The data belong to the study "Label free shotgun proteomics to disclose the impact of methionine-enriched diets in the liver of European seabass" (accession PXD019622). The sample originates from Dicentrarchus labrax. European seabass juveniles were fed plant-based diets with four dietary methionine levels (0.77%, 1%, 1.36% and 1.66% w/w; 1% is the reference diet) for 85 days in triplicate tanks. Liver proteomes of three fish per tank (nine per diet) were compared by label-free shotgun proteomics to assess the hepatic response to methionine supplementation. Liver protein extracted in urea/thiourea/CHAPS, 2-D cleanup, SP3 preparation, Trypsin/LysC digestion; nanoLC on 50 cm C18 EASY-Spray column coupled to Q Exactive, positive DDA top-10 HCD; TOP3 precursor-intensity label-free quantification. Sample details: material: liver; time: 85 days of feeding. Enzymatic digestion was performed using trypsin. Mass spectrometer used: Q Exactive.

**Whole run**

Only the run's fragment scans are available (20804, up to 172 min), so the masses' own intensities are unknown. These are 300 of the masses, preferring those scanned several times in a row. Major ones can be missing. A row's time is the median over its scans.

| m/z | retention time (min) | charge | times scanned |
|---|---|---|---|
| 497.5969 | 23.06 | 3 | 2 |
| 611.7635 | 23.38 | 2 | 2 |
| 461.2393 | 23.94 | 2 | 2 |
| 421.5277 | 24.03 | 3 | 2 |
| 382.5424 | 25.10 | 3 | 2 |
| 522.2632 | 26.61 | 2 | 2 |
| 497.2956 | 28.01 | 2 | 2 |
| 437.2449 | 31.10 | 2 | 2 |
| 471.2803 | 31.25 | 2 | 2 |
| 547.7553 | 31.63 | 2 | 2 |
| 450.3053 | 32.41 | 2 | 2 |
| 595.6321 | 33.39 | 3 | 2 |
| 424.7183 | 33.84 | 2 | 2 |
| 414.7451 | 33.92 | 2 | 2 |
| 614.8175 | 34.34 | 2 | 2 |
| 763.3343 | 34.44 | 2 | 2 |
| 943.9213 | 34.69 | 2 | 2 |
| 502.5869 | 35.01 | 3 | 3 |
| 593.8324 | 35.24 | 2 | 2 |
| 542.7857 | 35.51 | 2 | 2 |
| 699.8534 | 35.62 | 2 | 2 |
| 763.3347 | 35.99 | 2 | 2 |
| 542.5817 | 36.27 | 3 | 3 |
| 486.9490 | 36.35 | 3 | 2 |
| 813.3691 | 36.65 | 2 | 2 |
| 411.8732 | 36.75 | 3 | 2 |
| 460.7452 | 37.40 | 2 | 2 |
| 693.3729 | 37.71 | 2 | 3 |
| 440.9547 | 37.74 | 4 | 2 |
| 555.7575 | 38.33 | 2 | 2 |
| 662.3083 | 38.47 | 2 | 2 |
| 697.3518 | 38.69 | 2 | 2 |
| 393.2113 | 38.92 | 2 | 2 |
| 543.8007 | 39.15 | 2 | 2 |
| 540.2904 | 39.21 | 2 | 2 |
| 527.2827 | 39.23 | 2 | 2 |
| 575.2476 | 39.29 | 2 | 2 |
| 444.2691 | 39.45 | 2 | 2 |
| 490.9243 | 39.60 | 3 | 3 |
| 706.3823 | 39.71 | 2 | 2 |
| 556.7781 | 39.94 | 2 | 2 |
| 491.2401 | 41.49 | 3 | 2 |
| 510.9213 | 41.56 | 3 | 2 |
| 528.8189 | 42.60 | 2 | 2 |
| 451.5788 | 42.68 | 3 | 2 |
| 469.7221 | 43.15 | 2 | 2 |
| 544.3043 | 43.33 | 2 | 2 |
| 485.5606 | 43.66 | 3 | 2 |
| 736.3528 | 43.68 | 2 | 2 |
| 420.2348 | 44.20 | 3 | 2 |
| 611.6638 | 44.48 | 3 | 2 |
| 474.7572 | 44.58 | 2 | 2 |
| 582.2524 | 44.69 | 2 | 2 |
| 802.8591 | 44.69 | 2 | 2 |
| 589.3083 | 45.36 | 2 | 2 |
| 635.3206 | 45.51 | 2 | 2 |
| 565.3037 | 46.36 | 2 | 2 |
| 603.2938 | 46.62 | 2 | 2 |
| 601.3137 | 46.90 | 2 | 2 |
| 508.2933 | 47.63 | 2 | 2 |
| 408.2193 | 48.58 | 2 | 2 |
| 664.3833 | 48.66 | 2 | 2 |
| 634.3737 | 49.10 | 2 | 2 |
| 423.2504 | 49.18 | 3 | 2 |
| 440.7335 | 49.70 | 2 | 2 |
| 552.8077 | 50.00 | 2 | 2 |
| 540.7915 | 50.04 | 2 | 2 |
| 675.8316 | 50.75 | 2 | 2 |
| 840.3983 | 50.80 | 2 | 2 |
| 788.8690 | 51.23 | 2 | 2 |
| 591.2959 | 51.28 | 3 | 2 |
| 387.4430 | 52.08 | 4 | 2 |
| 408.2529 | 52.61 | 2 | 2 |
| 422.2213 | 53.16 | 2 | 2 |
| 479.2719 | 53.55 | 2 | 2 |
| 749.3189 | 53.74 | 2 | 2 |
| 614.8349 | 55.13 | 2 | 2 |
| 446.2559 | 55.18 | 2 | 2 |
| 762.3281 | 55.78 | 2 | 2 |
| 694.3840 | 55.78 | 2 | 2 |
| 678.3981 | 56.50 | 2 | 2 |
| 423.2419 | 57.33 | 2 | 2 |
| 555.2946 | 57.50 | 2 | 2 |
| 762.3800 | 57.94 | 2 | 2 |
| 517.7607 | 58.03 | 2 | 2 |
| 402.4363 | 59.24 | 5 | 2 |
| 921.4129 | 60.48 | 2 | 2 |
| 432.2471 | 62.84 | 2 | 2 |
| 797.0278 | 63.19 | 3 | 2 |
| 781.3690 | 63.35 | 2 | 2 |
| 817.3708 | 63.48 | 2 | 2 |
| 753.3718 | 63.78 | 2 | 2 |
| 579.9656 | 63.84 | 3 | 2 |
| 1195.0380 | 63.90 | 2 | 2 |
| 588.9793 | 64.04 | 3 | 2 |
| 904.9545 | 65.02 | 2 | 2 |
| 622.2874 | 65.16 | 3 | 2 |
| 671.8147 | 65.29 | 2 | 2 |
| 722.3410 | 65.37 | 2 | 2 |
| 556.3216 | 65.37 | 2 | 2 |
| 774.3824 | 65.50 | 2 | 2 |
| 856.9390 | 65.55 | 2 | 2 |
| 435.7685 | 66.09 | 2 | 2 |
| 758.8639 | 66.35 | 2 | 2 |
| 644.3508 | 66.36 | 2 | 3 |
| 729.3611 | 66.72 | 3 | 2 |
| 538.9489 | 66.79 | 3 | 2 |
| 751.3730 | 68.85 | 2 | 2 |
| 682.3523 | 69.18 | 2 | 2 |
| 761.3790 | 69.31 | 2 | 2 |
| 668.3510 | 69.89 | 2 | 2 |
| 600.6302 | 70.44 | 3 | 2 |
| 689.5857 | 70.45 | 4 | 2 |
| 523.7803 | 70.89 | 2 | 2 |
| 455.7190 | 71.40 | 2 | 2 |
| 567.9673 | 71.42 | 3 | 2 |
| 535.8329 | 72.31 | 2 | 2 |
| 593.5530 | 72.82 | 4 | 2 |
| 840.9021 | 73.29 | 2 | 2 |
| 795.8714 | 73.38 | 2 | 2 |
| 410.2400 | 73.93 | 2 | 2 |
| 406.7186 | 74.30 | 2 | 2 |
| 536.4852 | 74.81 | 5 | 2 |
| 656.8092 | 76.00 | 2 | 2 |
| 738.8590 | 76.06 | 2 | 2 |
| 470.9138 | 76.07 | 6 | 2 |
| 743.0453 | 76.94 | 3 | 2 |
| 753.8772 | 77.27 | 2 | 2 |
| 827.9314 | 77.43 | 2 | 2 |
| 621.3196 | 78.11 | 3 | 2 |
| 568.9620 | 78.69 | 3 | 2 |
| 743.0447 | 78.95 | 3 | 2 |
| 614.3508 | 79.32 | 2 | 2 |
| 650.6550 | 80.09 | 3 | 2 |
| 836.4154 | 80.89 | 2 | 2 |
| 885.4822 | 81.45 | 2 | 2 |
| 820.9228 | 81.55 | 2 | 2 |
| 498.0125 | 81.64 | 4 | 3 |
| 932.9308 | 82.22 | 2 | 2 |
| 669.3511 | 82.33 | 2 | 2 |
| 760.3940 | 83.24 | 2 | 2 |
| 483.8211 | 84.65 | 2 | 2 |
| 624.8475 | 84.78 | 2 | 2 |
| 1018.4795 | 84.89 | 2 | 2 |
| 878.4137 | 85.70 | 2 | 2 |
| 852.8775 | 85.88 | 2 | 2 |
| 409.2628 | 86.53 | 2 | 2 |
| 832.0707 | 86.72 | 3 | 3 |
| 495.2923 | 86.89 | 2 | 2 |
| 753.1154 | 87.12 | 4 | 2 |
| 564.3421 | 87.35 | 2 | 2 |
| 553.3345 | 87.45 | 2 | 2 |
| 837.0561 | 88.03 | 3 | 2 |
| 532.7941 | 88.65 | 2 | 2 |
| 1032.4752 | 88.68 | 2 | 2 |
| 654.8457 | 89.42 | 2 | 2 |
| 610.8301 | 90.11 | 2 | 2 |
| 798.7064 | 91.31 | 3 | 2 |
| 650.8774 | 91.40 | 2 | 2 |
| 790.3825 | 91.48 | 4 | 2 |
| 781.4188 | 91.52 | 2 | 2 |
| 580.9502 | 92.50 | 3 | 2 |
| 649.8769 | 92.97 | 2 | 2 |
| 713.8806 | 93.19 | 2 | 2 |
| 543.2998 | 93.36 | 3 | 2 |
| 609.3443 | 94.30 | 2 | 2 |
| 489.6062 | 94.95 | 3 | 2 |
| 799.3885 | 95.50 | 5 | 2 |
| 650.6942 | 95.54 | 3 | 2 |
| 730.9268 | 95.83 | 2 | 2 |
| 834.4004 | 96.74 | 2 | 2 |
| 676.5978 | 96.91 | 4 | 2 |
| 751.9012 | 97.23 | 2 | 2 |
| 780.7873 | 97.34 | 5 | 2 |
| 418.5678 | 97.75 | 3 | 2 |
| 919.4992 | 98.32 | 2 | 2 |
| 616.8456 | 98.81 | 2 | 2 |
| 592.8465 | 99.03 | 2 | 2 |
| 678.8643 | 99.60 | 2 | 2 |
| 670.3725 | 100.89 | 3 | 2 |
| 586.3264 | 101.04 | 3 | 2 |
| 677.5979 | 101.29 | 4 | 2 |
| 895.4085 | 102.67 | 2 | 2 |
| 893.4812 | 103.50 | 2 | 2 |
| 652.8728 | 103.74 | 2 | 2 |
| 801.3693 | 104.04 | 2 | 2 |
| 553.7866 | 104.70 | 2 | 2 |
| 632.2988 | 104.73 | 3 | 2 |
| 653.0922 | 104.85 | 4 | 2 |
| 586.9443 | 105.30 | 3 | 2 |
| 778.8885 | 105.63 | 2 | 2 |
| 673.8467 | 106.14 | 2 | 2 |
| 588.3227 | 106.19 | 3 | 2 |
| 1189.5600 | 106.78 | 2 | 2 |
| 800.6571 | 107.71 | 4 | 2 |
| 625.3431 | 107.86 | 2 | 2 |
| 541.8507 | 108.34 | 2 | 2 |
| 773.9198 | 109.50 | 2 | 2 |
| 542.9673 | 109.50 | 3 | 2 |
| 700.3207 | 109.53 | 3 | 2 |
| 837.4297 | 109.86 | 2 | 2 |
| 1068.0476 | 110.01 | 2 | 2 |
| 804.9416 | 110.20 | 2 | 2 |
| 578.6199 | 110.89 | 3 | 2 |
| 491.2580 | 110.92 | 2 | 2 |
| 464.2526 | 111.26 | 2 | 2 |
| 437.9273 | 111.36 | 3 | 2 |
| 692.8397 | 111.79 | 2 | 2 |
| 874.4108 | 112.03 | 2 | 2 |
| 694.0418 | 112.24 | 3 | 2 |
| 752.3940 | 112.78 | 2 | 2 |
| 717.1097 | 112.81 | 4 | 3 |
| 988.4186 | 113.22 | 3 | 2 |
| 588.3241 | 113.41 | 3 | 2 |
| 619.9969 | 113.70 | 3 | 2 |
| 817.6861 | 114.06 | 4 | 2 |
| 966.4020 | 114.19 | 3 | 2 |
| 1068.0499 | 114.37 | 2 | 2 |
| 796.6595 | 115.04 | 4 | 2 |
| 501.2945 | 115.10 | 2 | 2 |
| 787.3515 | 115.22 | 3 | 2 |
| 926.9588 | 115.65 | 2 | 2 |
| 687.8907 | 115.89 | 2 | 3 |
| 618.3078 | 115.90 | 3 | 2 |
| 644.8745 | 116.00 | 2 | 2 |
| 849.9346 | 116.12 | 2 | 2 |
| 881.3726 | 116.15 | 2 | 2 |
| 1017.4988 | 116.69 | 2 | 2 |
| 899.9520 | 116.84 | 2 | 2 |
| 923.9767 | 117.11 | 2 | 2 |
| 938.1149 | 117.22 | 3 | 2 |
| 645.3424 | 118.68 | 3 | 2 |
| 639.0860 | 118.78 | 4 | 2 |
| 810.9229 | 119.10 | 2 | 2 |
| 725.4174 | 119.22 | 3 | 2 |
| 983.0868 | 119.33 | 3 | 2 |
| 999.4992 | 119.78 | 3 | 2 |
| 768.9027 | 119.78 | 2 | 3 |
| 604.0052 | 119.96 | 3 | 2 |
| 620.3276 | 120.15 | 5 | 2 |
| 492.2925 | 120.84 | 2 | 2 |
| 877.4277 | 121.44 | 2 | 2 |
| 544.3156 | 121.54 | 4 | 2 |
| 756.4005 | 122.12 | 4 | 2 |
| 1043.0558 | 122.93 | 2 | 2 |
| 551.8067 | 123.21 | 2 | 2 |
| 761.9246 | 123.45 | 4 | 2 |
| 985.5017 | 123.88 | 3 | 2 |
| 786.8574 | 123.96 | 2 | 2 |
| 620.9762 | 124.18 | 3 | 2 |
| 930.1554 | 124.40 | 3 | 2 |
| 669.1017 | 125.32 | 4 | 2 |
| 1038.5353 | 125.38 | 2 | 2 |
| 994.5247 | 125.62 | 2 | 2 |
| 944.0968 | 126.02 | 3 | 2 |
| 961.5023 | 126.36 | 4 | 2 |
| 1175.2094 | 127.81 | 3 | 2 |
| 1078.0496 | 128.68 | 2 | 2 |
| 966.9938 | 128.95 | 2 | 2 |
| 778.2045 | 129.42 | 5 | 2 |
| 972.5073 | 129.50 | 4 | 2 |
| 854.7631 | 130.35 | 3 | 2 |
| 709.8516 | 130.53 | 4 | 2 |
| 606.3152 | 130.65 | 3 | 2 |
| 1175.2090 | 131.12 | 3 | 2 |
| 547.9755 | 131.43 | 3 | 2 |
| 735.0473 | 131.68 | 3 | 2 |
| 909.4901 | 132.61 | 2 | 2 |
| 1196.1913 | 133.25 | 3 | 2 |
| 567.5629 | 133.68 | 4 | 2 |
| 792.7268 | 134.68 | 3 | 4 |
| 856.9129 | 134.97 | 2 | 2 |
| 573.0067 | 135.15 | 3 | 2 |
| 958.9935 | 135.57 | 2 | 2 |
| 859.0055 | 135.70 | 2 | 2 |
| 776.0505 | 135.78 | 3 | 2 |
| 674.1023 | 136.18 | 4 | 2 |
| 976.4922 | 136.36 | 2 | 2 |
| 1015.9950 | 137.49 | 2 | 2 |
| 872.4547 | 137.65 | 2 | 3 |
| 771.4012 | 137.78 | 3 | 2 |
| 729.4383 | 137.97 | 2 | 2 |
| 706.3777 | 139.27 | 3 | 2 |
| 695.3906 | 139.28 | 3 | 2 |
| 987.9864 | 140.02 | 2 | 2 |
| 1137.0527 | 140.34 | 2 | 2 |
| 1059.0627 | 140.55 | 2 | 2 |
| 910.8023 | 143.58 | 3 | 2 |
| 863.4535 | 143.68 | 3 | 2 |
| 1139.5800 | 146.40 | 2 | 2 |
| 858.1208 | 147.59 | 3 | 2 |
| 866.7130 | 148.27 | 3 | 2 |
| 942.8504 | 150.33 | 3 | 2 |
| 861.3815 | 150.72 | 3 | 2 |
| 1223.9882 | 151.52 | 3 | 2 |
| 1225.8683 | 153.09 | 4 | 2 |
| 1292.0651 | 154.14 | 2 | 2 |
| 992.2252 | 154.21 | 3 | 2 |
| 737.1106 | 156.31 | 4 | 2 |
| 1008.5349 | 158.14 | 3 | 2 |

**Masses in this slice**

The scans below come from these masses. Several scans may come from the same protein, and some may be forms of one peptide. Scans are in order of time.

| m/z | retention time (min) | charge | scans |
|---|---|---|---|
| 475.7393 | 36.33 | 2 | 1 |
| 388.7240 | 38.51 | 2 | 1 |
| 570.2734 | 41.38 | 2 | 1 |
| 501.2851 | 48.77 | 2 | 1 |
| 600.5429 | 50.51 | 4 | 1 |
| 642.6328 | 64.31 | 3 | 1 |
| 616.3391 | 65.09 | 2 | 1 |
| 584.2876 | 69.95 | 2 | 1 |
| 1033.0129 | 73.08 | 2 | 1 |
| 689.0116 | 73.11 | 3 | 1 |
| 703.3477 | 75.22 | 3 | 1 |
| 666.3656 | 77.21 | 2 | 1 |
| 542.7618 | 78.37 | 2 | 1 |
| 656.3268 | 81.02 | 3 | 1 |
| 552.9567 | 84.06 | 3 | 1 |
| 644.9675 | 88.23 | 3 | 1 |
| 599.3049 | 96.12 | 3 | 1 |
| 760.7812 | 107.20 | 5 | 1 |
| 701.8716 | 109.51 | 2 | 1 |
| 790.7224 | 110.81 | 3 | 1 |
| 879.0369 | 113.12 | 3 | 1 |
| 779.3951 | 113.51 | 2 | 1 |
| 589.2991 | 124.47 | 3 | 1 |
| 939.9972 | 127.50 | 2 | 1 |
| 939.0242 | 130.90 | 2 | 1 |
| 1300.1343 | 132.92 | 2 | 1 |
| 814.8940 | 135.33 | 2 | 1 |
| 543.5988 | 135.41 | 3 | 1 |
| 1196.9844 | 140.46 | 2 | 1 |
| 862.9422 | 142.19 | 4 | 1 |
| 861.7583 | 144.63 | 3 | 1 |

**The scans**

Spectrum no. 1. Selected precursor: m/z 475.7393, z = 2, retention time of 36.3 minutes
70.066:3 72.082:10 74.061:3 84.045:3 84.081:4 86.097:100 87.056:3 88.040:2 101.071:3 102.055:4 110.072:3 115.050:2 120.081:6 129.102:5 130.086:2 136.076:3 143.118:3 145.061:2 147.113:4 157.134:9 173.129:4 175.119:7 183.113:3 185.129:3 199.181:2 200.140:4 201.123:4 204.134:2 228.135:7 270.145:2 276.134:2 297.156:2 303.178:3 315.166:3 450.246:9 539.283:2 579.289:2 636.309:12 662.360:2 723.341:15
Candidate: GGLSGEFQR (prob. 99%)
From: protein O-GlcNAcase (ogal, A0A8C4NZR4)
Fragment matches: 84.045 [Imm-E-H2O] | 86.097 [Imm-L/I] | 87.056 [a2] | 101.071 [Imm-Q] | 102.055 [Imm-E] | 115.050 [b2] | 120.081 [Imm-F] | 145.061 [int(SG)] | 173.129 [int(LS-CO)] | 175.119 [y1] | 183.113 [int(LS-H2O)] | 200.140 [a3] | 201.123 [int(LS)] | 228.135 [b3] | 276.134 [int(FQ)] | 297.156 [b4-H2O] | 303.178 [y2] | 315.166 [b4] | 450.246 [y3] | 579.289 [y4] | 636.309 [y5] | 723.341 [y6]

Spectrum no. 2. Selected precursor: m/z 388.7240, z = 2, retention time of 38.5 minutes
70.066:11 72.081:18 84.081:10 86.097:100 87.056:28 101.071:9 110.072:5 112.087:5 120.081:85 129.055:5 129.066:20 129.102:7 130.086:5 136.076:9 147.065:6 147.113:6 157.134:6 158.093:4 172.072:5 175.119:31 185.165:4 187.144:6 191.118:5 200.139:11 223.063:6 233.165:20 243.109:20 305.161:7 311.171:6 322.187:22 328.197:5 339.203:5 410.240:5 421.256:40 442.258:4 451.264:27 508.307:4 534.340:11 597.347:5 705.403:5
Candidate: AGNIVFR (prob. 99%)
From: Succinyl-CoA:3-ketoacid-coenzyme A transferase (oxct1a, A0A8C4H571)
Fragment matches: 72.081 [Imm-V] | 86.097 [Imm-L/I] | 87.056 [Imm-N] | 101.071 [a2] | 112.087 [Imm-R-NH3] | 120.081 [Imm-F] | 129.066 [b2] | 158.093 [y1-NH3] | 172.072 [int(GN)] | 175.119 [y1] | 243.109 [b3] | 305.161 [y2-NH3] | 322.187 [y2] | 421.256 [y3] | 534.340 [y4] | 705.403 [y6]

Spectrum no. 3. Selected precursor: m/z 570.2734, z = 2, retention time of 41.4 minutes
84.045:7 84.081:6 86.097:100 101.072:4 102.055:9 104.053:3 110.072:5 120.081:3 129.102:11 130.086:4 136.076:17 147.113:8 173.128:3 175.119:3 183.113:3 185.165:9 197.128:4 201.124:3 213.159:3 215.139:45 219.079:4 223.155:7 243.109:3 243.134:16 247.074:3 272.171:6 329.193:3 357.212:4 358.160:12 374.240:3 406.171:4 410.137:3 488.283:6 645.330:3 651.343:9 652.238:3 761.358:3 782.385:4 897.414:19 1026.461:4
Candidate: LEDMYNQVK (prob. 99%)
From: Apolipoprotein A-I (LOC127362115, A0A8P4GDQ8)
Fragment matches: 84.045 [Imm-E-H2O] | 84.081 [Imm-K-NH3] | 86.097 [Imm-L/I] | 101.072 [Imm-Q] | 102.055 [Imm-E] | 104.053 [Imm-M] | 129.102 [y1-H2O] | 130.086 [y1-NH3] | 136.076 [Imm-Y] | 147.113 [y1] | 215.139 [a2] | 219.079 [int(DM-CO)] | 243.109 [int(NQ)] | 243.134 [b2] | 247.074 [int(DM)] | 357.212 [y3-NH3] | 358.160 [b3] | 374.240 [y3] | 406.171 [int(YNQ)] | 410.137 [int(DMY)] | 488.283 [y4] | 651.343 [y5] | 782.385 [y6] | 897.414 [y7] | 1026.461 [y8]

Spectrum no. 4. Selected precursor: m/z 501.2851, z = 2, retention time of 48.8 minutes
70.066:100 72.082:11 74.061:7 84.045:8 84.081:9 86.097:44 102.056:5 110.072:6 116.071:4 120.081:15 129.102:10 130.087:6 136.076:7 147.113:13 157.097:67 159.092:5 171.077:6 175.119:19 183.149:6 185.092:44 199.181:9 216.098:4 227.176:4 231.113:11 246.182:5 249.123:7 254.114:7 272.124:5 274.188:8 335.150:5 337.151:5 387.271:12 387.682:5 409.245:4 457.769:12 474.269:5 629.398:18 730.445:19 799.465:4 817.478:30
Candidate: SPSTELLVR (prob. 99%)
From: Neutral alpha-glucosidase AB (ganabb, A0A8P4GE01)
Fragment matches: 70.066 [Imm-P] | 72.082 [Imm-V] | 74.061 [Imm-T] | 84.045 [Imm-E-H2O] | 86.097 [Imm-L/I] | 102.056 [Imm-E] | 157.097 [a2] | 175.119 [y1] | 185.092 [b2] | 199.181 [int(LL-CO)] | 227.176 [int(LL)] | 254.114 [b3-H2O] | 272.124 [b3] | 274.188 [y2] | 387.271 [y3] | 409.245 [y7++] | 457.769 [y8++] | 629.398 [y5] | 730.445 [y6] | 799.465 [y7-H2O] | 817.478 [y7]

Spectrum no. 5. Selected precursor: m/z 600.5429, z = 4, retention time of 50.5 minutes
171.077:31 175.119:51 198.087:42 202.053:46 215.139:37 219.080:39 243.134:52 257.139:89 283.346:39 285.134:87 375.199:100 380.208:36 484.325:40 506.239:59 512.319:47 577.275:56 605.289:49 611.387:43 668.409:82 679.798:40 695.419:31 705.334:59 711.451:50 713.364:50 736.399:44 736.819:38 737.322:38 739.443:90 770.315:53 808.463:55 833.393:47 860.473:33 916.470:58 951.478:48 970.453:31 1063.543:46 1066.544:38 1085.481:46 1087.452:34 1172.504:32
Candidate: LREIVGASTNWSDHQQAMAER (prob. 99%)
From: HotDog ACOT-type domain-containing protein (acot9.1, A0A8C4EBN3)
Fragment matches: 175.119 [y1] | 215.139 [int(EI-CO)] | 243.134 [int(EI)] | 375.199 [y3] | 484.325 [a4] | 506.239 [y4] | 512.319 [b4] | 577.275 [y5] | 611.387 [b5] | 668.409 [b6] | 679.798 [y11++] | 705.334 [y6] | 711.451 [a7] | 736.819 [y12++] | 737.322 [y12++ isotope] | 739.443 [b7] | 808.463 [b8-H2O] | 833.393 [y7] | 970.453 [y8] | 1085.481 [y9] | 1172.504 [y10]

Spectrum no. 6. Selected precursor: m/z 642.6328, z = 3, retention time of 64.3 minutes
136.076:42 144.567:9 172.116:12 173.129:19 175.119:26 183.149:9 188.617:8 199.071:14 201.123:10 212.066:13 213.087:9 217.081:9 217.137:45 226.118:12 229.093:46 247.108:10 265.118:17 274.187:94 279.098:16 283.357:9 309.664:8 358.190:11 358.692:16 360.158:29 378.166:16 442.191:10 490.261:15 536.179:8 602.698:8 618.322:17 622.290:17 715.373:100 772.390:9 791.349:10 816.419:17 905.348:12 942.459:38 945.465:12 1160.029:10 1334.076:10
Candidate: MLDYVQGSSETPQTDVR (prob. 99%)
From: Neutral alpha-glucosidase AB (ganabb, A0A8P4GE01)
Fragment matches: 136.076 [Imm-Y] | 175.119 [y1] | 199.071 [int(SE-H2O)] | 217.081 [int(SE)] | 217.137 [a2] | 226.118 [int(PQ)] | 274.187 [y2] | 279.098 [int(DY)] | 309.664 [y5++] | 358.190 [y6++] | 360.158 [b3] | 378.166 [int(DYV)] | 442.191 [int(PQTD)] | 490.261 [y4] | 618.322 [y5] | 622.290 [b5] | 715.373 [y6] | 816.419 [y7] | 945.465 [y8]

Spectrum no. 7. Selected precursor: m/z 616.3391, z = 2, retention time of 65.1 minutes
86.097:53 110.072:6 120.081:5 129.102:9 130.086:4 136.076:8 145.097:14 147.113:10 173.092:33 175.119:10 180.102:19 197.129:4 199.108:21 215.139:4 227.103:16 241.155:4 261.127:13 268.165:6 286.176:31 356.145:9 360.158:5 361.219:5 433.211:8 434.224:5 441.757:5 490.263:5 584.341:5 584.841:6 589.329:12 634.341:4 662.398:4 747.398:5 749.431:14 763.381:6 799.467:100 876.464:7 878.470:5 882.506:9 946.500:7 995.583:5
Candidate: TALM[Oxidation]PIVESVR (prob. 99%)
From: Apolipoprotein A-I (LOC127362115, A0A8P4GDQ8)
Fragment matches: 86.097 [Imm-L/I] | 145.097 [a2] | 173.092 [b2] | 175.119 [y1] | 261.127 [int(LM[Oxidation])] | 268.165 [b3-H2O] | 286.176 [b3] | 361.219 [y3] | 433.211 [b4] | 490.263 [y4] | 584.341 [precursor-CH4SO++] | 584.841 [precursor-CH4SO++ isotope] | 589.329 [y5] | 799.467 [y7] | 882.506 [y8-CH4SO] | 946.500 [y8] | 995.583 [y9-CH4SO]

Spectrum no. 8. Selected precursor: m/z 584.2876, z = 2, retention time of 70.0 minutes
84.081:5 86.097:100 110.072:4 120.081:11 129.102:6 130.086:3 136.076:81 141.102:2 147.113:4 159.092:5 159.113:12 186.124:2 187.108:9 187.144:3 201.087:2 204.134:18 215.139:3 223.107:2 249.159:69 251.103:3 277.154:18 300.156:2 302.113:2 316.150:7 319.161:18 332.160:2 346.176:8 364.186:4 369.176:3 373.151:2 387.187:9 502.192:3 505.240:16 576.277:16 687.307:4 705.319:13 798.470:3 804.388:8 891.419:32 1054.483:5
Candidate: IYSVEAWDGK (prob. 99%)
From: Protein disulfide-isomerase A6 (pdia6, A0A8P4GEN7)
Fragment matches: 84.081 [Imm-K-NH3] | 86.097 [Imm-L/I] | 129.102 [y1-H2O] | 130.086 [y1-NH3] | 136.076 [Imm-Y] | 147.113 [y1] | 159.092 [Imm-W] | 186.124 [y2-H2O] | 187.108 [y2-NH3] | 201.087 [int(EA)] | 204.134 [y2] | 223.107 [int(YS-CO)] | 249.159 [a2] | 251.103 [int(YS)] | 277.154 [b2] | 300.156 [int(VEA)] | 302.113 [int(WD)] | 316.150 [int(SVE)] | 319.161 [y3] | 346.176 [b3-H2O] | 364.186 [b3] | 373.151 [int(AWD)] | 387.187 [int(SVEA)] | 502.192 [int(EAWD)] | 505.240 [y4] | 576.277 [y5] | 687.307 [y6-H2O] | 705.319 [y6] | 804.388 [y7] | 891.419 [y8] | 1054.483 [y9]

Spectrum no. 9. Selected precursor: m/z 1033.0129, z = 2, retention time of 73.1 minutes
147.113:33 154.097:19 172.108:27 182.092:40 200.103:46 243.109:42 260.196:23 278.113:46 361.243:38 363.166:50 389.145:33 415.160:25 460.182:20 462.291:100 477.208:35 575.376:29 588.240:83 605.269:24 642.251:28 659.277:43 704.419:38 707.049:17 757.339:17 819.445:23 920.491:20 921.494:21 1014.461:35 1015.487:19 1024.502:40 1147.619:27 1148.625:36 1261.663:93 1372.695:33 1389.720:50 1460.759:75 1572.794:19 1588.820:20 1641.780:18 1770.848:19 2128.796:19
Candidate: QAYNQAQNINTDEITTLK (prob. 99%)
From: Apolipoprotein A-I (LOC127362115, A0A8P4GDQ8)
Fragment matches: 147.113 [y1] | 172.108 [a2] | 182.092 [b2-H2O] | 200.103 [b2] | 243.109 [int(NQ)] | 260.196 [y2] | 278.113 [int(YN)] | 361.243 [y3] | 363.166 [b3] | 460.182 [b4-NH3] | 462.291 [y4] | 477.208 [b4] | 575.376 [y5] | 588.240 [b5-NH3] | 605.269 [b5] | 659.277 [b6-NH3] | 704.419 [y6] | 819.445 [y7] | 920.491 [y8] | 921.494 [y8 isotope] | 1014.461 [b9-NH3] | 1024.502 [precursor-NH3++] | 1147.619 [y10] | 1148.625 [y10 isotope] | 1261.663 [y11] | 1372.695 [y12-NH3] | 1389.720 [y12] | 1460.759 [y13] | 1588.820 [y14]

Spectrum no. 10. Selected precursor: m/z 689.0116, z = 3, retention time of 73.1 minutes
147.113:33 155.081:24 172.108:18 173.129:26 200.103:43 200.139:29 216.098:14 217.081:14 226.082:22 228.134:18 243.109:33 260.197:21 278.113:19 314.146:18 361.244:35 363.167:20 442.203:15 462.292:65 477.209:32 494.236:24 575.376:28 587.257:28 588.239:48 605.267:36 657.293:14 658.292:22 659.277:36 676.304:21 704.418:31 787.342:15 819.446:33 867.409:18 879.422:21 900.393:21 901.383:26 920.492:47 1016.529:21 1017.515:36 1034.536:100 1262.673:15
The same neutral mass as scan 9, in a different charge state and at about the same time. Recurring here: scan 9's y1, y2, y3, y4, y5, y6, y7 and y8.
Candidate: QAYNQAQNINTDEITTLK (prob. 99%)
From: Apolipoprotein A-I (LOC127362115, A0A8P4GDQ8)
Fragment matches: 147.113 [y1] | 172.108 [a2] | 200.103 [b2] | 200.139 [int(NI-CO)] | 216.098 [int(NT)] | 217.081 [int(TD)] | 228.134 [int(NI)] | 243.109 [int(NQ)] | 260.197 [y2] | 278.113 [int(YN)] | 314.146 [int(NQA)] | 361.244 [y3] | 363.167 [b3] | 442.203 [int(NQAQ)] | 462.292 [y4] | 477.209 [b4] | 575.376 [y5] | 587.257 [b5-H2O] | 588.239 [b5-NH3] | 605.267 [b5] | 658.292 [b6-H2O] | 659.277 [b6-NH3] | 676.304 [b6] | 704.418 [y6] | 787.342 [b7-NH3] | 819.446 [y7] | 900.393 [b8-H2O] | 901.383 [b8-NH3] | 920.492 [y8] | 1016.529 [y9-H2O] | 1017.515 [y9-NH3] | 1034.536 [y9]

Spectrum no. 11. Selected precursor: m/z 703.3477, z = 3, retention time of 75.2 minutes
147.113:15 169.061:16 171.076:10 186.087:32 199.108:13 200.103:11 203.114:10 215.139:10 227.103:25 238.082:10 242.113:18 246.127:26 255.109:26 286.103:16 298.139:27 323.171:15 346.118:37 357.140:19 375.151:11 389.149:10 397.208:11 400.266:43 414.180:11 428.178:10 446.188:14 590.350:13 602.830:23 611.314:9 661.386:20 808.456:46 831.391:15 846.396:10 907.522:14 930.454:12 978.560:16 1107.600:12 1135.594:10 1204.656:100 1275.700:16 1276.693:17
Candidate: ANC[Carbamidomethyl]IDSTAAPEAVFASEVKK (prob. 99%)
From: rRNA 2'-O-methyltransferase fibrillarin (A0A8P4K576)
Fragment matches: 147.113 [y1] | 169.061 [b2-NH3] | 186.087 [b2] | 199.108 [int(PE-CO)] | 227.103 [int(PE)] | 298.139 [int(APE)] | 346.118 [b3] | 375.151 [int(DSTA)] | 389.149 [int(C[Carbamidomethyl]ID)] | 397.208 [int(PEAV)] | 590.350 [y5] | 602.830 [y11++] | 661.386 [y6] | 808.456 [y7] | 907.522 [y8] | 978.560 [y9] | 1107.600 [y10] | 1204.656 [y11] | 1275.700 [y12] | 1276.693 [y12 isotope]

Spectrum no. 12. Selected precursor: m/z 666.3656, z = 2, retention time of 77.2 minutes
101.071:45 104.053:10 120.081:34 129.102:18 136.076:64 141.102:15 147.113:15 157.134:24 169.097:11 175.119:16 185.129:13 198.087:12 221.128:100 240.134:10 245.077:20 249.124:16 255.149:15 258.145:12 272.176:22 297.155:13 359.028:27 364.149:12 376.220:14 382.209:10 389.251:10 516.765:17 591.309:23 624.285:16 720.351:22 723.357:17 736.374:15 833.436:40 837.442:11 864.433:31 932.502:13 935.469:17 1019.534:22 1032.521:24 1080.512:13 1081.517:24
Candidate: ALQSVLESDTLR (prob. 90%)
From: ABC transporter domain-containing protein (A0A8P4G6S1)
Fragment matches: 101.071 [Imm-Q] | 157.134 [a2] | 175.119 [y1] | 185.129 [b2] | 382.209 [b4-H2O] | 389.251 [y3] | 591.309 [y5] | 720.351 [y6] | 833.436 [y7] | 932.502 [y8] | 1019.534 [y9]

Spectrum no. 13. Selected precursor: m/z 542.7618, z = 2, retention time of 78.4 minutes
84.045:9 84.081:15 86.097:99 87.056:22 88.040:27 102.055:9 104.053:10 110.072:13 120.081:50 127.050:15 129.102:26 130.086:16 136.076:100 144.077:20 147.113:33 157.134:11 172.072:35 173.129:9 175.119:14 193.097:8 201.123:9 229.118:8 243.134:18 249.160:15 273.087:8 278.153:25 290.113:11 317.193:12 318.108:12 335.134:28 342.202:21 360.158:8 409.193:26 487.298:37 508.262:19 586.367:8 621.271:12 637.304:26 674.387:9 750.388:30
Candidate: NGYLEVMMK (prob. 99%)
From: Protein disulfide-isomerase A6 (pdia6, A0A8P4GEN7)
Fragment matches: 84.045 [Imm-E-H2O] | 84.081 [Imm-K-NH3] | 86.097 [Imm-L/I] | 87.056 [a1] | 102.055 [Imm-E] | 104.053 [Imm-M] | 129.102 [y1-H2O] | 130.086 [y1-NH3] | 136.076 [Imm-Y] | 144.077 [a2] | 147.113 [y1] | 172.072 [b2] | 201.123 [int(EV-CO)] | 229.118 [int(EV)] | 243.134 [int(LE)] | 278.153 [y2] | 318.108 [b3-NH3] | 335.134 [b3] | 342.202 [int(LEV)] | 360.158 [int(EVM)] | 409.193 [y3] | 508.262 [y4] | 637.304 [y5] | 750.388 [y6]

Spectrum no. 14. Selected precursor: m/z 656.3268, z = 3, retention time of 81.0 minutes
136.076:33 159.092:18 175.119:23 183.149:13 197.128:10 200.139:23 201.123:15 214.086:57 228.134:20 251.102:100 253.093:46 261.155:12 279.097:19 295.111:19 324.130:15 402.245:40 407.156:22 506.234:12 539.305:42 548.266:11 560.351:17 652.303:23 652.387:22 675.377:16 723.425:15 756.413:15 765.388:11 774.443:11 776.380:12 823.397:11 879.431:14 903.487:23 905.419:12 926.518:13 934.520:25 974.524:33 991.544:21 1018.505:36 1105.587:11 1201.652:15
Candidate: DYQLDINNGPNALHGGLR (prob. 99%)
From: Aldose 1-epimerase (galm, A0A8P4G2Z2)
Fragment matches: 136.076 [Imm-Y] | 175.119 [y1] | 200.139 [int(IN-CO)] | 228.134 [int(IN)] | 251.102 [a2] | 279.097 [b2] | 402.245 [y4] | 407.156 [b3] | 539.305 [y5] | 652.387 [y6] | 723.425 [y7] | 934.520 [y9] | 974.524 [y10-NH3] | 991.544 [y10] | 1105.587 [y11]
Probable co-eluting peptide: DHASIQINIAEVDKVTGR (3+), giving 253.093 [b2] | 324.130 [b3] | 560.351 [y5] | 652.303 [b6] | 675.377 [y6] | 765.388 [b7] | 774.443 [y7] | 879.431 [b8] | 903.487 [y8] | 1201.652 [y11]

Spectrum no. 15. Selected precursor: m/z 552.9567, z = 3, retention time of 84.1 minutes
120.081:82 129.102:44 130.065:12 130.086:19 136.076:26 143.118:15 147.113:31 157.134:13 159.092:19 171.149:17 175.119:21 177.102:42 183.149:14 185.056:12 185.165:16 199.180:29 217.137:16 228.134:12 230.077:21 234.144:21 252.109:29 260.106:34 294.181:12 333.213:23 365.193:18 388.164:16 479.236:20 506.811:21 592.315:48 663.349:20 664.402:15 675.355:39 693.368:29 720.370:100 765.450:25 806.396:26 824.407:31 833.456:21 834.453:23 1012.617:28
Candidate: GGHINLTMLGAMQVSK (prob. 99%)
From: Succinyl-CoA:3-ketoacid-coenzyme A transferase (oxct1a, A0A8C4H571)
Fragment matches: 129.102 [y1-H2O] | 130.086 [y1-NH3] | 147.113 [y1] | 228.134 [int(IN)] | 234.144 [y2] | 252.109 [b3] | 260.106 [int(MQ)] | 333.213 [y3] | 365.193 [b4] | 388.164 [int(GAMQ)] | 479.236 [b5] | 592.315 [b6] | 663.349 [y6] | 675.355 [b7-H2O] | 693.368 [b7] | 720.370 [y7] | 806.396 [b8-H2O] | 824.407 [b8] | 833.456 [y8]

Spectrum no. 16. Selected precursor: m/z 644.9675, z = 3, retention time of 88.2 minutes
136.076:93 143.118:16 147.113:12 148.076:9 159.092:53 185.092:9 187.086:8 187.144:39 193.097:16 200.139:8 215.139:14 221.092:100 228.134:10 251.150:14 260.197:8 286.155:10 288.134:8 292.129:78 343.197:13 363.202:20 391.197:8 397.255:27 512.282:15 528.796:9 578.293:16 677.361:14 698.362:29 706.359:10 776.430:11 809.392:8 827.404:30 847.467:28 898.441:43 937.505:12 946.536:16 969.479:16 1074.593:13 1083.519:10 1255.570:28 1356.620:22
Candidate: YGAVWTGDNAAEWDHLK (prob. 99%)
From: Neutral alpha-glucosidase AB (ganabb, A0A8P4GE01)
Fragment matches: 136.076 [Imm-Y] | 147.113 [y1] | 159.092 [Imm-W] | 193.097 [a2] | 221.092 [b2] | 228.134 [int(GAV)] | 251.150 [int(HL)] | 260.197 [y2] | 286.155 [int(VW)] | 288.134 [int(WT)] | 292.129 [b3] | 363.202 [a4] | 391.197 [b4] | 397.255 [y3] | 512.282 [y4] | 698.362 [y5] | 809.392 [y6-H2O] | 827.404 [y6] | 898.441 [y7] | 969.479 [y8] | 1083.519 [y9] | 1255.570 [y11] | 1356.620 [y12]

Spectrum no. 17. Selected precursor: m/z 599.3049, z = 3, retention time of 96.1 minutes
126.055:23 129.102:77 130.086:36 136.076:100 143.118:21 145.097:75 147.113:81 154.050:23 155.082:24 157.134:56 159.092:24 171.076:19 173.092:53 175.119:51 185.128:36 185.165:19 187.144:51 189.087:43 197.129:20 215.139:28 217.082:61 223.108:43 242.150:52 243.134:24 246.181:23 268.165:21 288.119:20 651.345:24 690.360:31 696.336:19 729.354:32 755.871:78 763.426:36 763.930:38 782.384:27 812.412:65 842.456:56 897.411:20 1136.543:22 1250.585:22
Compared with scan 3, the neutral mass is about 656.36 Da heavier. Shared peaks include scan 3's y1, y5, y6 and y7.
Candidate: ATLSQRLEDMYNQVK (prob. 99%)
From: Apolipoprotein A-I (LOC127362115, A0A8P4GDQ8)
Fragment matches: 129.102 [y1-H2O] | 130.086 [y1-NH3] | 136.076 [Imm-Y] | 145.097 [a2] | 147.113 [y1] | 155.082 [b2-H2O] | 173.092 [b2] | 246.181 [y2] | 268.165 [b3-H2O] | 651.345 [y5] | 755.871 [y12++] | 782.384 [y6] | 812.412 [y13++] | 897.411 [y7]

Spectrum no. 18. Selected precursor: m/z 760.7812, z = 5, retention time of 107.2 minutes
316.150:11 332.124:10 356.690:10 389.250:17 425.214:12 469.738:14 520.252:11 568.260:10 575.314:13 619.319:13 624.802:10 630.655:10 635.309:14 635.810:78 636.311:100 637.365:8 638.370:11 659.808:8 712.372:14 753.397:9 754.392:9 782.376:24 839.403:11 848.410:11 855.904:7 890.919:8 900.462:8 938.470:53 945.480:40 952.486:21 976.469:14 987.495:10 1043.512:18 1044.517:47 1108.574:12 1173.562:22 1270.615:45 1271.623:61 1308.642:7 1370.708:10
Candidate: SHSDGKPNGPSAISLDFSLPGVEHVYGIPEHADTLR (prob. 90%)
From: Neutral alpha-glucosidase AB (ganabb, A0A8P4GE01)
Fragment matches: 316.150 [int(SLD)] | 356.690 [y6++] | 389.250 [y3] | 469.738 [y8++] | 520.252 [int(PGVEH)] | 568.260 [b12++] | 575.314 [y5] | 619.319 [int(PGVEHV)] | 624.802 [b13++] | 630.655 [y17+++] | 659.808 [b14-NH3++] | 712.372 [y6] | 754.392 [y13++] | 782.376 [b16++] | 855.904 [b17++] | 890.919 [b18-NH3++] | 938.470 [y8] | 945.480 [y17++] | 1108.574 [y10] | 1370.708 [y12]

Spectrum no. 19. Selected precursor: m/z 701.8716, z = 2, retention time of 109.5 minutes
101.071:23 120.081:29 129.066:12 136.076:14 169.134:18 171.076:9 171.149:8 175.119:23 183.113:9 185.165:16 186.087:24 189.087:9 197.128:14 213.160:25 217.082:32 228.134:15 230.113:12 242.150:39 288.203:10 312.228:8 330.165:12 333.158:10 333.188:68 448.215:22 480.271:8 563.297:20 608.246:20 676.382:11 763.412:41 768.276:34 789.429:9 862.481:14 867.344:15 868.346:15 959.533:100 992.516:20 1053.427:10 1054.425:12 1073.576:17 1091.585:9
Candidate: TDLNPVSLSMLGR (prob. 99%)
From: Metadherin a (A0A8C4HU69)
Fragment matches: 175.119 [y1] | 189.087 [a2] | 217.082 [b2] | 330.165 [b3] | 480.271 [y9++] | 563.297 [y5] | 676.382 [y6] | 763.412 [y7] | 862.481 [y8] | 959.533 [y9] | 1073.576 [y10]

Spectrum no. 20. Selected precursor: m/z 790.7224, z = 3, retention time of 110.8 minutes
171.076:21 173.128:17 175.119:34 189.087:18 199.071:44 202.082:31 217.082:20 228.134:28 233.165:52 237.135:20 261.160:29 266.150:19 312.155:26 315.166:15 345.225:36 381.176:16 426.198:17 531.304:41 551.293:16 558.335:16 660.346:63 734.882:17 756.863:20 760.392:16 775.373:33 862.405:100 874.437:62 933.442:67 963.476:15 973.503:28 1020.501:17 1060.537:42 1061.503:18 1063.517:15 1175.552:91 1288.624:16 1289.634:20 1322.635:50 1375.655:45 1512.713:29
Candidate: not identified

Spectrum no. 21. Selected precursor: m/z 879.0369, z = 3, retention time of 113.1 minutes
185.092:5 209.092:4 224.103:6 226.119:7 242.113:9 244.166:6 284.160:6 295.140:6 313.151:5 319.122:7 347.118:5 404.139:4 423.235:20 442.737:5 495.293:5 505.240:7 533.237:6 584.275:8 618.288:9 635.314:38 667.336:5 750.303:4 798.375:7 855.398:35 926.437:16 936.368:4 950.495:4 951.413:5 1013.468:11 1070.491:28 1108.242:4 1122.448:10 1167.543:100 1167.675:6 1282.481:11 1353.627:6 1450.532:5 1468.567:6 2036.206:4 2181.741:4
Candidate: NKDGGDYEGWC[Carbamidomethyl]WPGSAGYPDFTR (prob. 99%)
From: Neutral alpha-glucosidase AB (ganabb, A0A8P4GE01)
Fragment matches: 224.103 [int(PGS-H2O)] | 226.119 [b2-NH3] | 242.113 [int(PGS)] | 313.151 [int(PGSA)] | 319.122 [int(WC[Carbamidomethyl]-CO)] | 347.118 [int(WC[Carbamidomethyl])] | 404.139 [int(GWC[Carbamidomethyl])] | 423.235 [y3] | 533.237 [int(PGSAGY)] | 584.275 [y11++] | 618.288 [y5-NH3] | 635.314 [y5] | 750.303 [b7] | 798.375 [y6] | 855.398 [y7] | 926.437 [y8] | 936.368 [b9] | 1013.468 [y9] | 1070.491 [y10] | 1122.448 [b10] | 1167.543 [y11] | 1282.481 [b11] | 1353.627 [y12] | 1468.567 [b12]

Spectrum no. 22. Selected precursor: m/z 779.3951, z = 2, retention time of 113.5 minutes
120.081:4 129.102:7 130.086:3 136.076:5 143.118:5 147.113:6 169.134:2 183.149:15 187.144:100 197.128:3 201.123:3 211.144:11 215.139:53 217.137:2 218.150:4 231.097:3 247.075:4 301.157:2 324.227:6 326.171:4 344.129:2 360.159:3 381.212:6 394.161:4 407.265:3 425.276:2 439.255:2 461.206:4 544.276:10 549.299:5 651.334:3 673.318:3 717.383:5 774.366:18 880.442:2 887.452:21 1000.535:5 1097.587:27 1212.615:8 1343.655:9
Candidate: TLMDPIITEYYAK (prob. 99%)
From: Apolipoprotein A-I (LOC127362115, A0A8P4GDQ8)
Fragment matches: 129.102 [y1-H2O] | 130.086 [y1-NH3] | 136.076 [Imm-Y] | 147.113 [y1] | 183.149 [int(PI-CO)] | 187.144 [a2] | 197.128 [b2-H2O] | 201.123 [y2-NH3] | 211.144 [int(PI)] | 215.139 [b2] | 218.150 [y2] | 231.097 [int(TE)] | 247.075 [int(MD)] | 324.227 [int(PII)] | 326.171 [int(DPI)] | 344.129 [int(MDP)] | 360.159 [int(LMD)] | 381.212 [y3] | 394.161 [int(TEY)] | 425.276 [int(PIIT)] | 439.255 [int(DPII)] | 461.206 [b4] | 544.276 [y4] | 549.299 [y9++] | 673.318 [y5] | 717.383 [int(PIITEY)] | 774.366 [y6] | 887.452 [y7] | 1000.535 [y8] | 1097.587 [y9] | 1212.615 [y10] | 1343.655 [y11]

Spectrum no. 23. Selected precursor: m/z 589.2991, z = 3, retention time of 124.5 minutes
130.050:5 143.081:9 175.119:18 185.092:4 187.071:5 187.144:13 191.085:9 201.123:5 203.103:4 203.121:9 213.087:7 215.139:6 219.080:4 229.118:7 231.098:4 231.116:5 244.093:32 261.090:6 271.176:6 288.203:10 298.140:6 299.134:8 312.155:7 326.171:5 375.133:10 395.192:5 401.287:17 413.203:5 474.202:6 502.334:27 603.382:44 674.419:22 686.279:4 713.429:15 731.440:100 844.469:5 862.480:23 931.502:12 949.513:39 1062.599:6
Candidate: unassigned

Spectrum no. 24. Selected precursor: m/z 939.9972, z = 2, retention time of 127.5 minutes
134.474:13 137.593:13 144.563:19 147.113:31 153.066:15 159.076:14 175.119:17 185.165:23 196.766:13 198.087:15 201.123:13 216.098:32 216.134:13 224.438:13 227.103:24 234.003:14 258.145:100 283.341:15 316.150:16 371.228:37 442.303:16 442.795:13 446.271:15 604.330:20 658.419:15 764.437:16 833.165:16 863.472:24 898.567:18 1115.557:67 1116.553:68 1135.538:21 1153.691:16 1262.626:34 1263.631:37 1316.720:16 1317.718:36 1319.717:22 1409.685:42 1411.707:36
Candidate: TGVLVFFPEEGVSEIQK (prob. 99%)
From: Threonine synthase like 1 (LOC127369433, A0A8C4HX15)
Fragment matches: 147.113 [y1] | 159.076 [b2] | 258.145 [b3] | 316.150 [int(VSE)] | 371.228 [b4] | 604.330 [y5] | 764.437 [b7] | 1115.557 [y10] | 1116.553 [y10 isotope] | 1262.626 [y11] | 1263.631 [y11 isotope] | 1409.685 [y12]

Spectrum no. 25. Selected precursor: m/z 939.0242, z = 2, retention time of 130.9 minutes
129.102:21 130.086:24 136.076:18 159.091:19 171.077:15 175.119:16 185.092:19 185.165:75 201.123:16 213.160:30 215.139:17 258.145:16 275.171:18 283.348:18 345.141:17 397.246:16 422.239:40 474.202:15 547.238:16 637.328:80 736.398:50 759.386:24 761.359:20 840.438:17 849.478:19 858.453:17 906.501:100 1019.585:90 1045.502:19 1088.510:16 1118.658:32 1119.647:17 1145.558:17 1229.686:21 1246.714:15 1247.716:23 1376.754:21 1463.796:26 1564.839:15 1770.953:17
Candidate: VITTSEQVLGLVSQFQK (prob. 99%)
From: Malonyl-CoA decarboxylase, mitochondrial (mlycd, A0A8P4G8T6)
Fragment matches: 129.102 [y1-H2O] | 130.086 [y1-NH3] | 185.165 [a2] | 213.160 [b2] | 215.139 [int(IT)] | 258.145 [y2-NH3] | 275.171 [y2] | 345.141 [int(SEQ)] | 397.246 [b4-H2O] | 422.239 [y3] | 637.328 [y5] | 736.398 [y6] | 759.386 [b7] | 840.438 [b8-H2O] | 849.478 [y7] | 858.453 [b8] | 906.501 [y8] | 1019.585 [y9] | 1118.658 [y10] | 1229.686 [y11-NH3] | 1246.714 [y11] | 1247.716 [y11 isotope]

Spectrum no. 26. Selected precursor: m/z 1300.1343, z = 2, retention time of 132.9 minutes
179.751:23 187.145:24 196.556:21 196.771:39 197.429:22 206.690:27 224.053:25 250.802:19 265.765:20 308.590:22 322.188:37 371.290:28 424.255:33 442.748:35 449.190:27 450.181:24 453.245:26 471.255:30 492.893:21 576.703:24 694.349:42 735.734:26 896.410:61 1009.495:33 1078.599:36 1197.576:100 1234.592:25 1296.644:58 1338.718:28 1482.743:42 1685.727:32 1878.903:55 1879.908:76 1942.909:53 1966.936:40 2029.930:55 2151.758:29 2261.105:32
Candidate: TLQGAVSPM[Oxidation]TDSVVSTISDATAEFR (prob. 90%)
From: Apolipoprotein A-I (LOC127362115, A0A8P4GDQ8)
Fragment matches: 187.145 [a2] | 322.188 [y2] | 453.245 [b5-H2O] | 471.255 [b5] | 694.349 [y6] | 896.410 [y8] | 1009.495 [y9] | 1197.576 [y11] | 1296.644 [y12] | 1482.743 [y14] | 1878.903 [y18-CH4SO] | 1879.908 [y18-CH4SO isotope] | 1942.909 [y18] | 2029.930 [y19]

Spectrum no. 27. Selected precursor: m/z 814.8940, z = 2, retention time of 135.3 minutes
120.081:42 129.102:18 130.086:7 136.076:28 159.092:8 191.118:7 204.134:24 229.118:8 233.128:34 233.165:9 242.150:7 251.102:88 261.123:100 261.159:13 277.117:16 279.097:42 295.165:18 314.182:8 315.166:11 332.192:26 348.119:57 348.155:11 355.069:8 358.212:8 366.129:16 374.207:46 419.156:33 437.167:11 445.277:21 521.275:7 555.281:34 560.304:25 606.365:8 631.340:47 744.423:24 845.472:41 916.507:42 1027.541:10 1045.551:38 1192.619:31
Candidate: DYSAFEATIADLQGK (prob. 99%)
From: Keratin 15 (krt15, A0A8C4IKQ3) (or a close relative)
Fragment matches: 120.081 [Imm-F] | 129.102 [y1-H2O] | 130.086 [y1-NH3] | 136.076 [Imm-Y] | 204.134 [y2] | 229.118 [int(DL)] | 242.150 [int(LQ)] | 251.102 [a2] | 277.117 [int(FE)] | 279.097 [b2] | 314.182 [y3-H2O] | 315.166 [y3-NH3] | 332.192 [y3] | 348.119 [b3-H2O] | 348.155 [int(AFE)] | 366.129 [b3] | 419.156 [b4-H2O] | 437.167 [b4] | 445.277 [y4] | 560.304 [y5] | 631.340 [y6] | 744.423 [y7] | 845.472 [y8] | 916.507 [y9] | 1027.541 [y10-H2O] | 1045.551 [y10] | 1192.619 [y11]

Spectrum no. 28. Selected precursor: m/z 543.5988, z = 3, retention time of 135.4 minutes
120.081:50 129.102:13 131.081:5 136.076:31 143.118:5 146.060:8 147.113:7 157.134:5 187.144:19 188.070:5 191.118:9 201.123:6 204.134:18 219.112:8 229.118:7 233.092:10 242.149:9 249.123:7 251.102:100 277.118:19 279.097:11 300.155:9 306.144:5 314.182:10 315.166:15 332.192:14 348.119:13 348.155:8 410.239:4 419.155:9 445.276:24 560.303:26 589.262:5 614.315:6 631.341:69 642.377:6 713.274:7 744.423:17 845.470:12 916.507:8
The same neutral mass as scan 27, at another charge and at about the same time. Recurring here: scan 27's y2, y3, y4, y5, y6, y7, y8 and y9.
Candidate: DYSAFEATIADLQGK (prob. 99%)
From: Keratin 15 (krt15, A0A8C4IKQ3) (or a close relative)
Fragment matches: 120.081 [Imm-F] | 129.102 [y1-H2O] | 136.076 [Imm-Y] | 147.113 [y1] | 191.118 [int(AF-CO)] | 201.123 [int(DL-CO)] | 204.134 [y2] | 219.112 [int(AF)] | 229.118 [int(DL)] | 242.149 [int(LQ)] | 249.123 [int(FE-CO)] | 251.102 [a2] | 277.118 [int(FE)] | 279.097 [b2] | 300.155 [int(IAD)] | 306.144 [int(SAF)] | 314.182 [y3-H2O] | 315.166 [y3-NH3] | 332.192 [y3] | 348.119 [b3-H2O] | 348.155 [int(AFE)] | 419.155 [b4-H2O] | 445.276 [y4] | 560.303 [y5] | 614.315 [y6-NH3] | 631.341 [y6] | 713.274 [b6] | 744.423 [y7] | 845.470 [y8] | 916.507 [y9]

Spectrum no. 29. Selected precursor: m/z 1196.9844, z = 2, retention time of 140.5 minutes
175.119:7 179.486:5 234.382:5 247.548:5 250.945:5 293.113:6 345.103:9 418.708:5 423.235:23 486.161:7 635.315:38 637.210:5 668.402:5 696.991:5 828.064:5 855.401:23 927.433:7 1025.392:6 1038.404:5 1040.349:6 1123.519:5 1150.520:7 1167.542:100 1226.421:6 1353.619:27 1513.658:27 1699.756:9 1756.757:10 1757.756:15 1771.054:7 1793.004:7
Relative to scan 21, the neutral mass is about 242.13 Da lighter. Shared peaks include scan 21's y3, y5, y7, y11 and y12. Moved by the same mass: scan 21's b11 to 1040.349 (b9 here), b12 to 1226.421 (b10 here).
Candidate: DGGDYEGWC[Carbamidomethyl]WPGSAGYPDFTR (prob. 99%)
From: Neutral alpha-glucosidase AB (ganabb, A0A8P4GE01)
Fragment matches: 175.119 [y1] | 293.113 [int(YE)] | 345.103 [b4] | 423.235 [y3] | 635.315 [y5] | 637.210 [b6] | 855.401 [y7] | 1040.349 [b9] | 1150.520 [y11-NH3] | 1167.542 [y11] | 1226.421 [b10] | 1353.619 [y12] | 1513.658 [y13] | 1756.757 [y15] | 1757.756 [y15 isotope]

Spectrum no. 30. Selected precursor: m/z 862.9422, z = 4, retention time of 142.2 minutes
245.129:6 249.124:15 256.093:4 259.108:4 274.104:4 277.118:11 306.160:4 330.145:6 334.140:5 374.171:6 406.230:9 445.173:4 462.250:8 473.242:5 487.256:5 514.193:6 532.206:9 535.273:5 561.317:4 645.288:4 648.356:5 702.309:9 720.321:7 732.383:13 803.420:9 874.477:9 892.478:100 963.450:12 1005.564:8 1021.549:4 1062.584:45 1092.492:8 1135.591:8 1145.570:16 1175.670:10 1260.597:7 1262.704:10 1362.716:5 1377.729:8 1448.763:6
Candidate: LLRPGSSYFNLNPFEVLQIDPEATDDELKK (prob. 60%); or none of these (prob. 40%)
From: DnaJ homolog subfamily C member 8 (A0A8C4GH58), if the peptide is right
Fragment matches: 874.477 [b8] | 1021.549 [b9] | 1135.591 [b10] | 1145.570 [y10] | 1260.597 [y11] | 1362.716 [b12]

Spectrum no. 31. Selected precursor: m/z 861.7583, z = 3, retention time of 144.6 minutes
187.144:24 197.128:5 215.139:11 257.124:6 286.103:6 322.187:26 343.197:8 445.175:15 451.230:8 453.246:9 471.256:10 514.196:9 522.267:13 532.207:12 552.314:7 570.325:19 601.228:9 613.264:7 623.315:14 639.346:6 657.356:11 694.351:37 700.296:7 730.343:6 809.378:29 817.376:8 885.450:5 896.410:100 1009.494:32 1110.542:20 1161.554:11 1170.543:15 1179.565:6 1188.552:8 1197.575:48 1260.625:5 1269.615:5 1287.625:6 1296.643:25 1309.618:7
Against scan 26, the neutral mass is about 16.00 Da lighter. Shared peaks include that scan's b5, y2, y6, y8, y9, y11 and y12.
Candidate: TLQGAVSPMTDSVVSTISDATAEFR (prob. 99%)
From: Apolipoprotein A-I (LOC127362115, A0A8P4GDQ8)
Fragment matches: 187.144 [a2] | 197.128 [b2-H2O] | 215.139 [b2] | 257.124 [int(QGA)] | 322.187 [y2] | 343.197 [b3] | 445.175 [int(PMTD)] | 451.230 [y3] | 453.246 [b5-H2O] | 471.256 [b5] | 522.267 [y4] | 532.207 [int(PMTDS)] | 552.314 [b6-H2O] | 570.325 [b6] | 623.315 [y5] | 639.346 [b7-H2O] | 657.356 [b7] | 694.351 [y6] | 809.378 [y7] | 885.450 [b9] | 896.410 [y8] | 1009.494 [y9] | 1110.542 [y10] | 1170.543 [b12-H2O] | 1179.565 [y11-H2O] | 1188.552 [b12] | 1197.575 [y11] | 1269.615 [b13-H2O] | 1287.625 [b13] | 1296.643 [y12]

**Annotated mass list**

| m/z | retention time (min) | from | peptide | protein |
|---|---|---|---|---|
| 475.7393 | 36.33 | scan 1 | GGLSGEFQR | ogal |
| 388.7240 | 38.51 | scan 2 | AGNIVFR | oxct1a |
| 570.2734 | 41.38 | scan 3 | LEDMYNQVK | Apolipoprotein A-I (A0A8P4GDQ8) |
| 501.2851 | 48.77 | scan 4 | SPSTELLVR | ganabb |
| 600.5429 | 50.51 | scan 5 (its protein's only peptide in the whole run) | LREIVGASTNWSDHQQAMAER | acot9.1 (rests on one peptide) |
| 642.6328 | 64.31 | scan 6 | MLDYVQGSSETPQTDVR | ganabb |
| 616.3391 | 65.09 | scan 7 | TALM[Oxidation]PIVESVR | Apolipoprotein A-I (A0A8P4GDQ8) |
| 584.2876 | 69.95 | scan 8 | IYSVEAWDGK | pdia6 |
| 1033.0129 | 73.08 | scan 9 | QAYNQAQNINTDEITTLK | Apolipoprotein A-I (A0A8P4GDQ8) |
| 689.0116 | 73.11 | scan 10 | QAYNQAQNINTDEITTLK | Apolipoprotein A-I (A0A8P4GDQ8) |
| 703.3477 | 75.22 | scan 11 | ANC[Carbamidomethyl]IDSTAAPEAVFASEVKK | rRNA 2'-O-methyltransferase fibrillarin (A0A8P4K576) |
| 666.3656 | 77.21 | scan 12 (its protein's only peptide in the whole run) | ALQSVLESDTLR | ABC transporter domain-containing protein (A0A8P4G6S1) (rests on one peptide) |
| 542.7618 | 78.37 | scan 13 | NGYLEVMMK | pdia6 |
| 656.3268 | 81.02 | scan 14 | DYQLDINNGPNALHGGLR | galm |
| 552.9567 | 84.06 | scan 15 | GGHINLTMLGAMQVSK | oxct1a |
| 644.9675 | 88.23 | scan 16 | YGAVWTGDNAAEWDHLK | ganabb |
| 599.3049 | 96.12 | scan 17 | ATLSQRLEDMYNQVK | Apolipoprotein A-I (A0A8P4GDQ8) |
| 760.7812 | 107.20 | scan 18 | SHSDGKPNGPSAISLDFSLPGVEHVYGIPEHADTLR | ganabb |
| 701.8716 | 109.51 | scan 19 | TDLNPVSLSMLGR | Metadherin a (A0A8C4HU69) |
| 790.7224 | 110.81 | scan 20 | not assigned | - |
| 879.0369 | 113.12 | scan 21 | NKDGGDYEGWC[Carbamidomethyl]WPGSAGYPDFTR | ganabb |
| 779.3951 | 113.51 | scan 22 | TLMDPIITEYYAK | Apolipoprotein A-I (A0A8P4GDQ8) |
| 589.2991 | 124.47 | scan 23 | not assigned | - |
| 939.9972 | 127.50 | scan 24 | TGVLVFFPEEGVSEIQK | Threonine synthase like 1 (A0A8C4HX15) |
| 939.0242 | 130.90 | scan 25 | VITTSEQVLGLVSQFQK | mlycd |
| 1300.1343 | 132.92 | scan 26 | TLQGAVSPM[Oxidation]TDSVVSTISDATAEFR | Apolipoprotein A-I (A0A8P4GDQ8) |
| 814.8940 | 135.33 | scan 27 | DYSAFEATIADLQGK | krt15 (or a close relative) |
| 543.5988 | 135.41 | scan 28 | DYSAFEATIADLQGK | krt15 (or a close relative) |
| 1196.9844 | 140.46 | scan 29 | DGGDYEGWC[Carbamidomethyl]WPGSAGYPDFTR | ganabb |
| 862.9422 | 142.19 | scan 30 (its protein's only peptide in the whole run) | LLRPGSSYFNLNPFEVLQIDPEATDDELKK (uncertain) | DnaJ homolog subfamily C member 8 (A0A8C4GH58), if the peptide is right (rests on one peptide) |
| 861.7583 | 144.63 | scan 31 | TLQGAVSPMTDSVVSTISDATAEFR | Apolipoprotein A-I (A0A8P4GDQ8) |

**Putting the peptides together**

- Scans 2 and 15: 2 peptides of Succinyl-CoA:3-ketoacid-coenzyme A transferase (oxct1a, A0A8C4H571). These scans cover residues 230-236 and 403-418 of its 530 residues.
- Scans 3, 7, 9, 10, 17, 22, 26 and 31: 6 peptides of Apolipoprotein A-I (LOC127362115, A0A8P4GDQ8). These scans cover residues 64-103, 137-149, 181-191 and 218-235 of its 263 residues.
- Scans 4, 6, 16, 18, 21 and 29: 6 peptides of Neutral alpha-glucosidase AB (ganabb, A0A8P4GE01). These scans cover residues 247-282, 353-369, 507-529, 625-641 and 668-676 of its 957 residues.
- Scans 8 and 13: 2 peptides of Protein disulfide-isomerase A6 (pdia6, A0A8P4GEN7). These scans cover residues 323-331 and 415-424 of its 450 residues.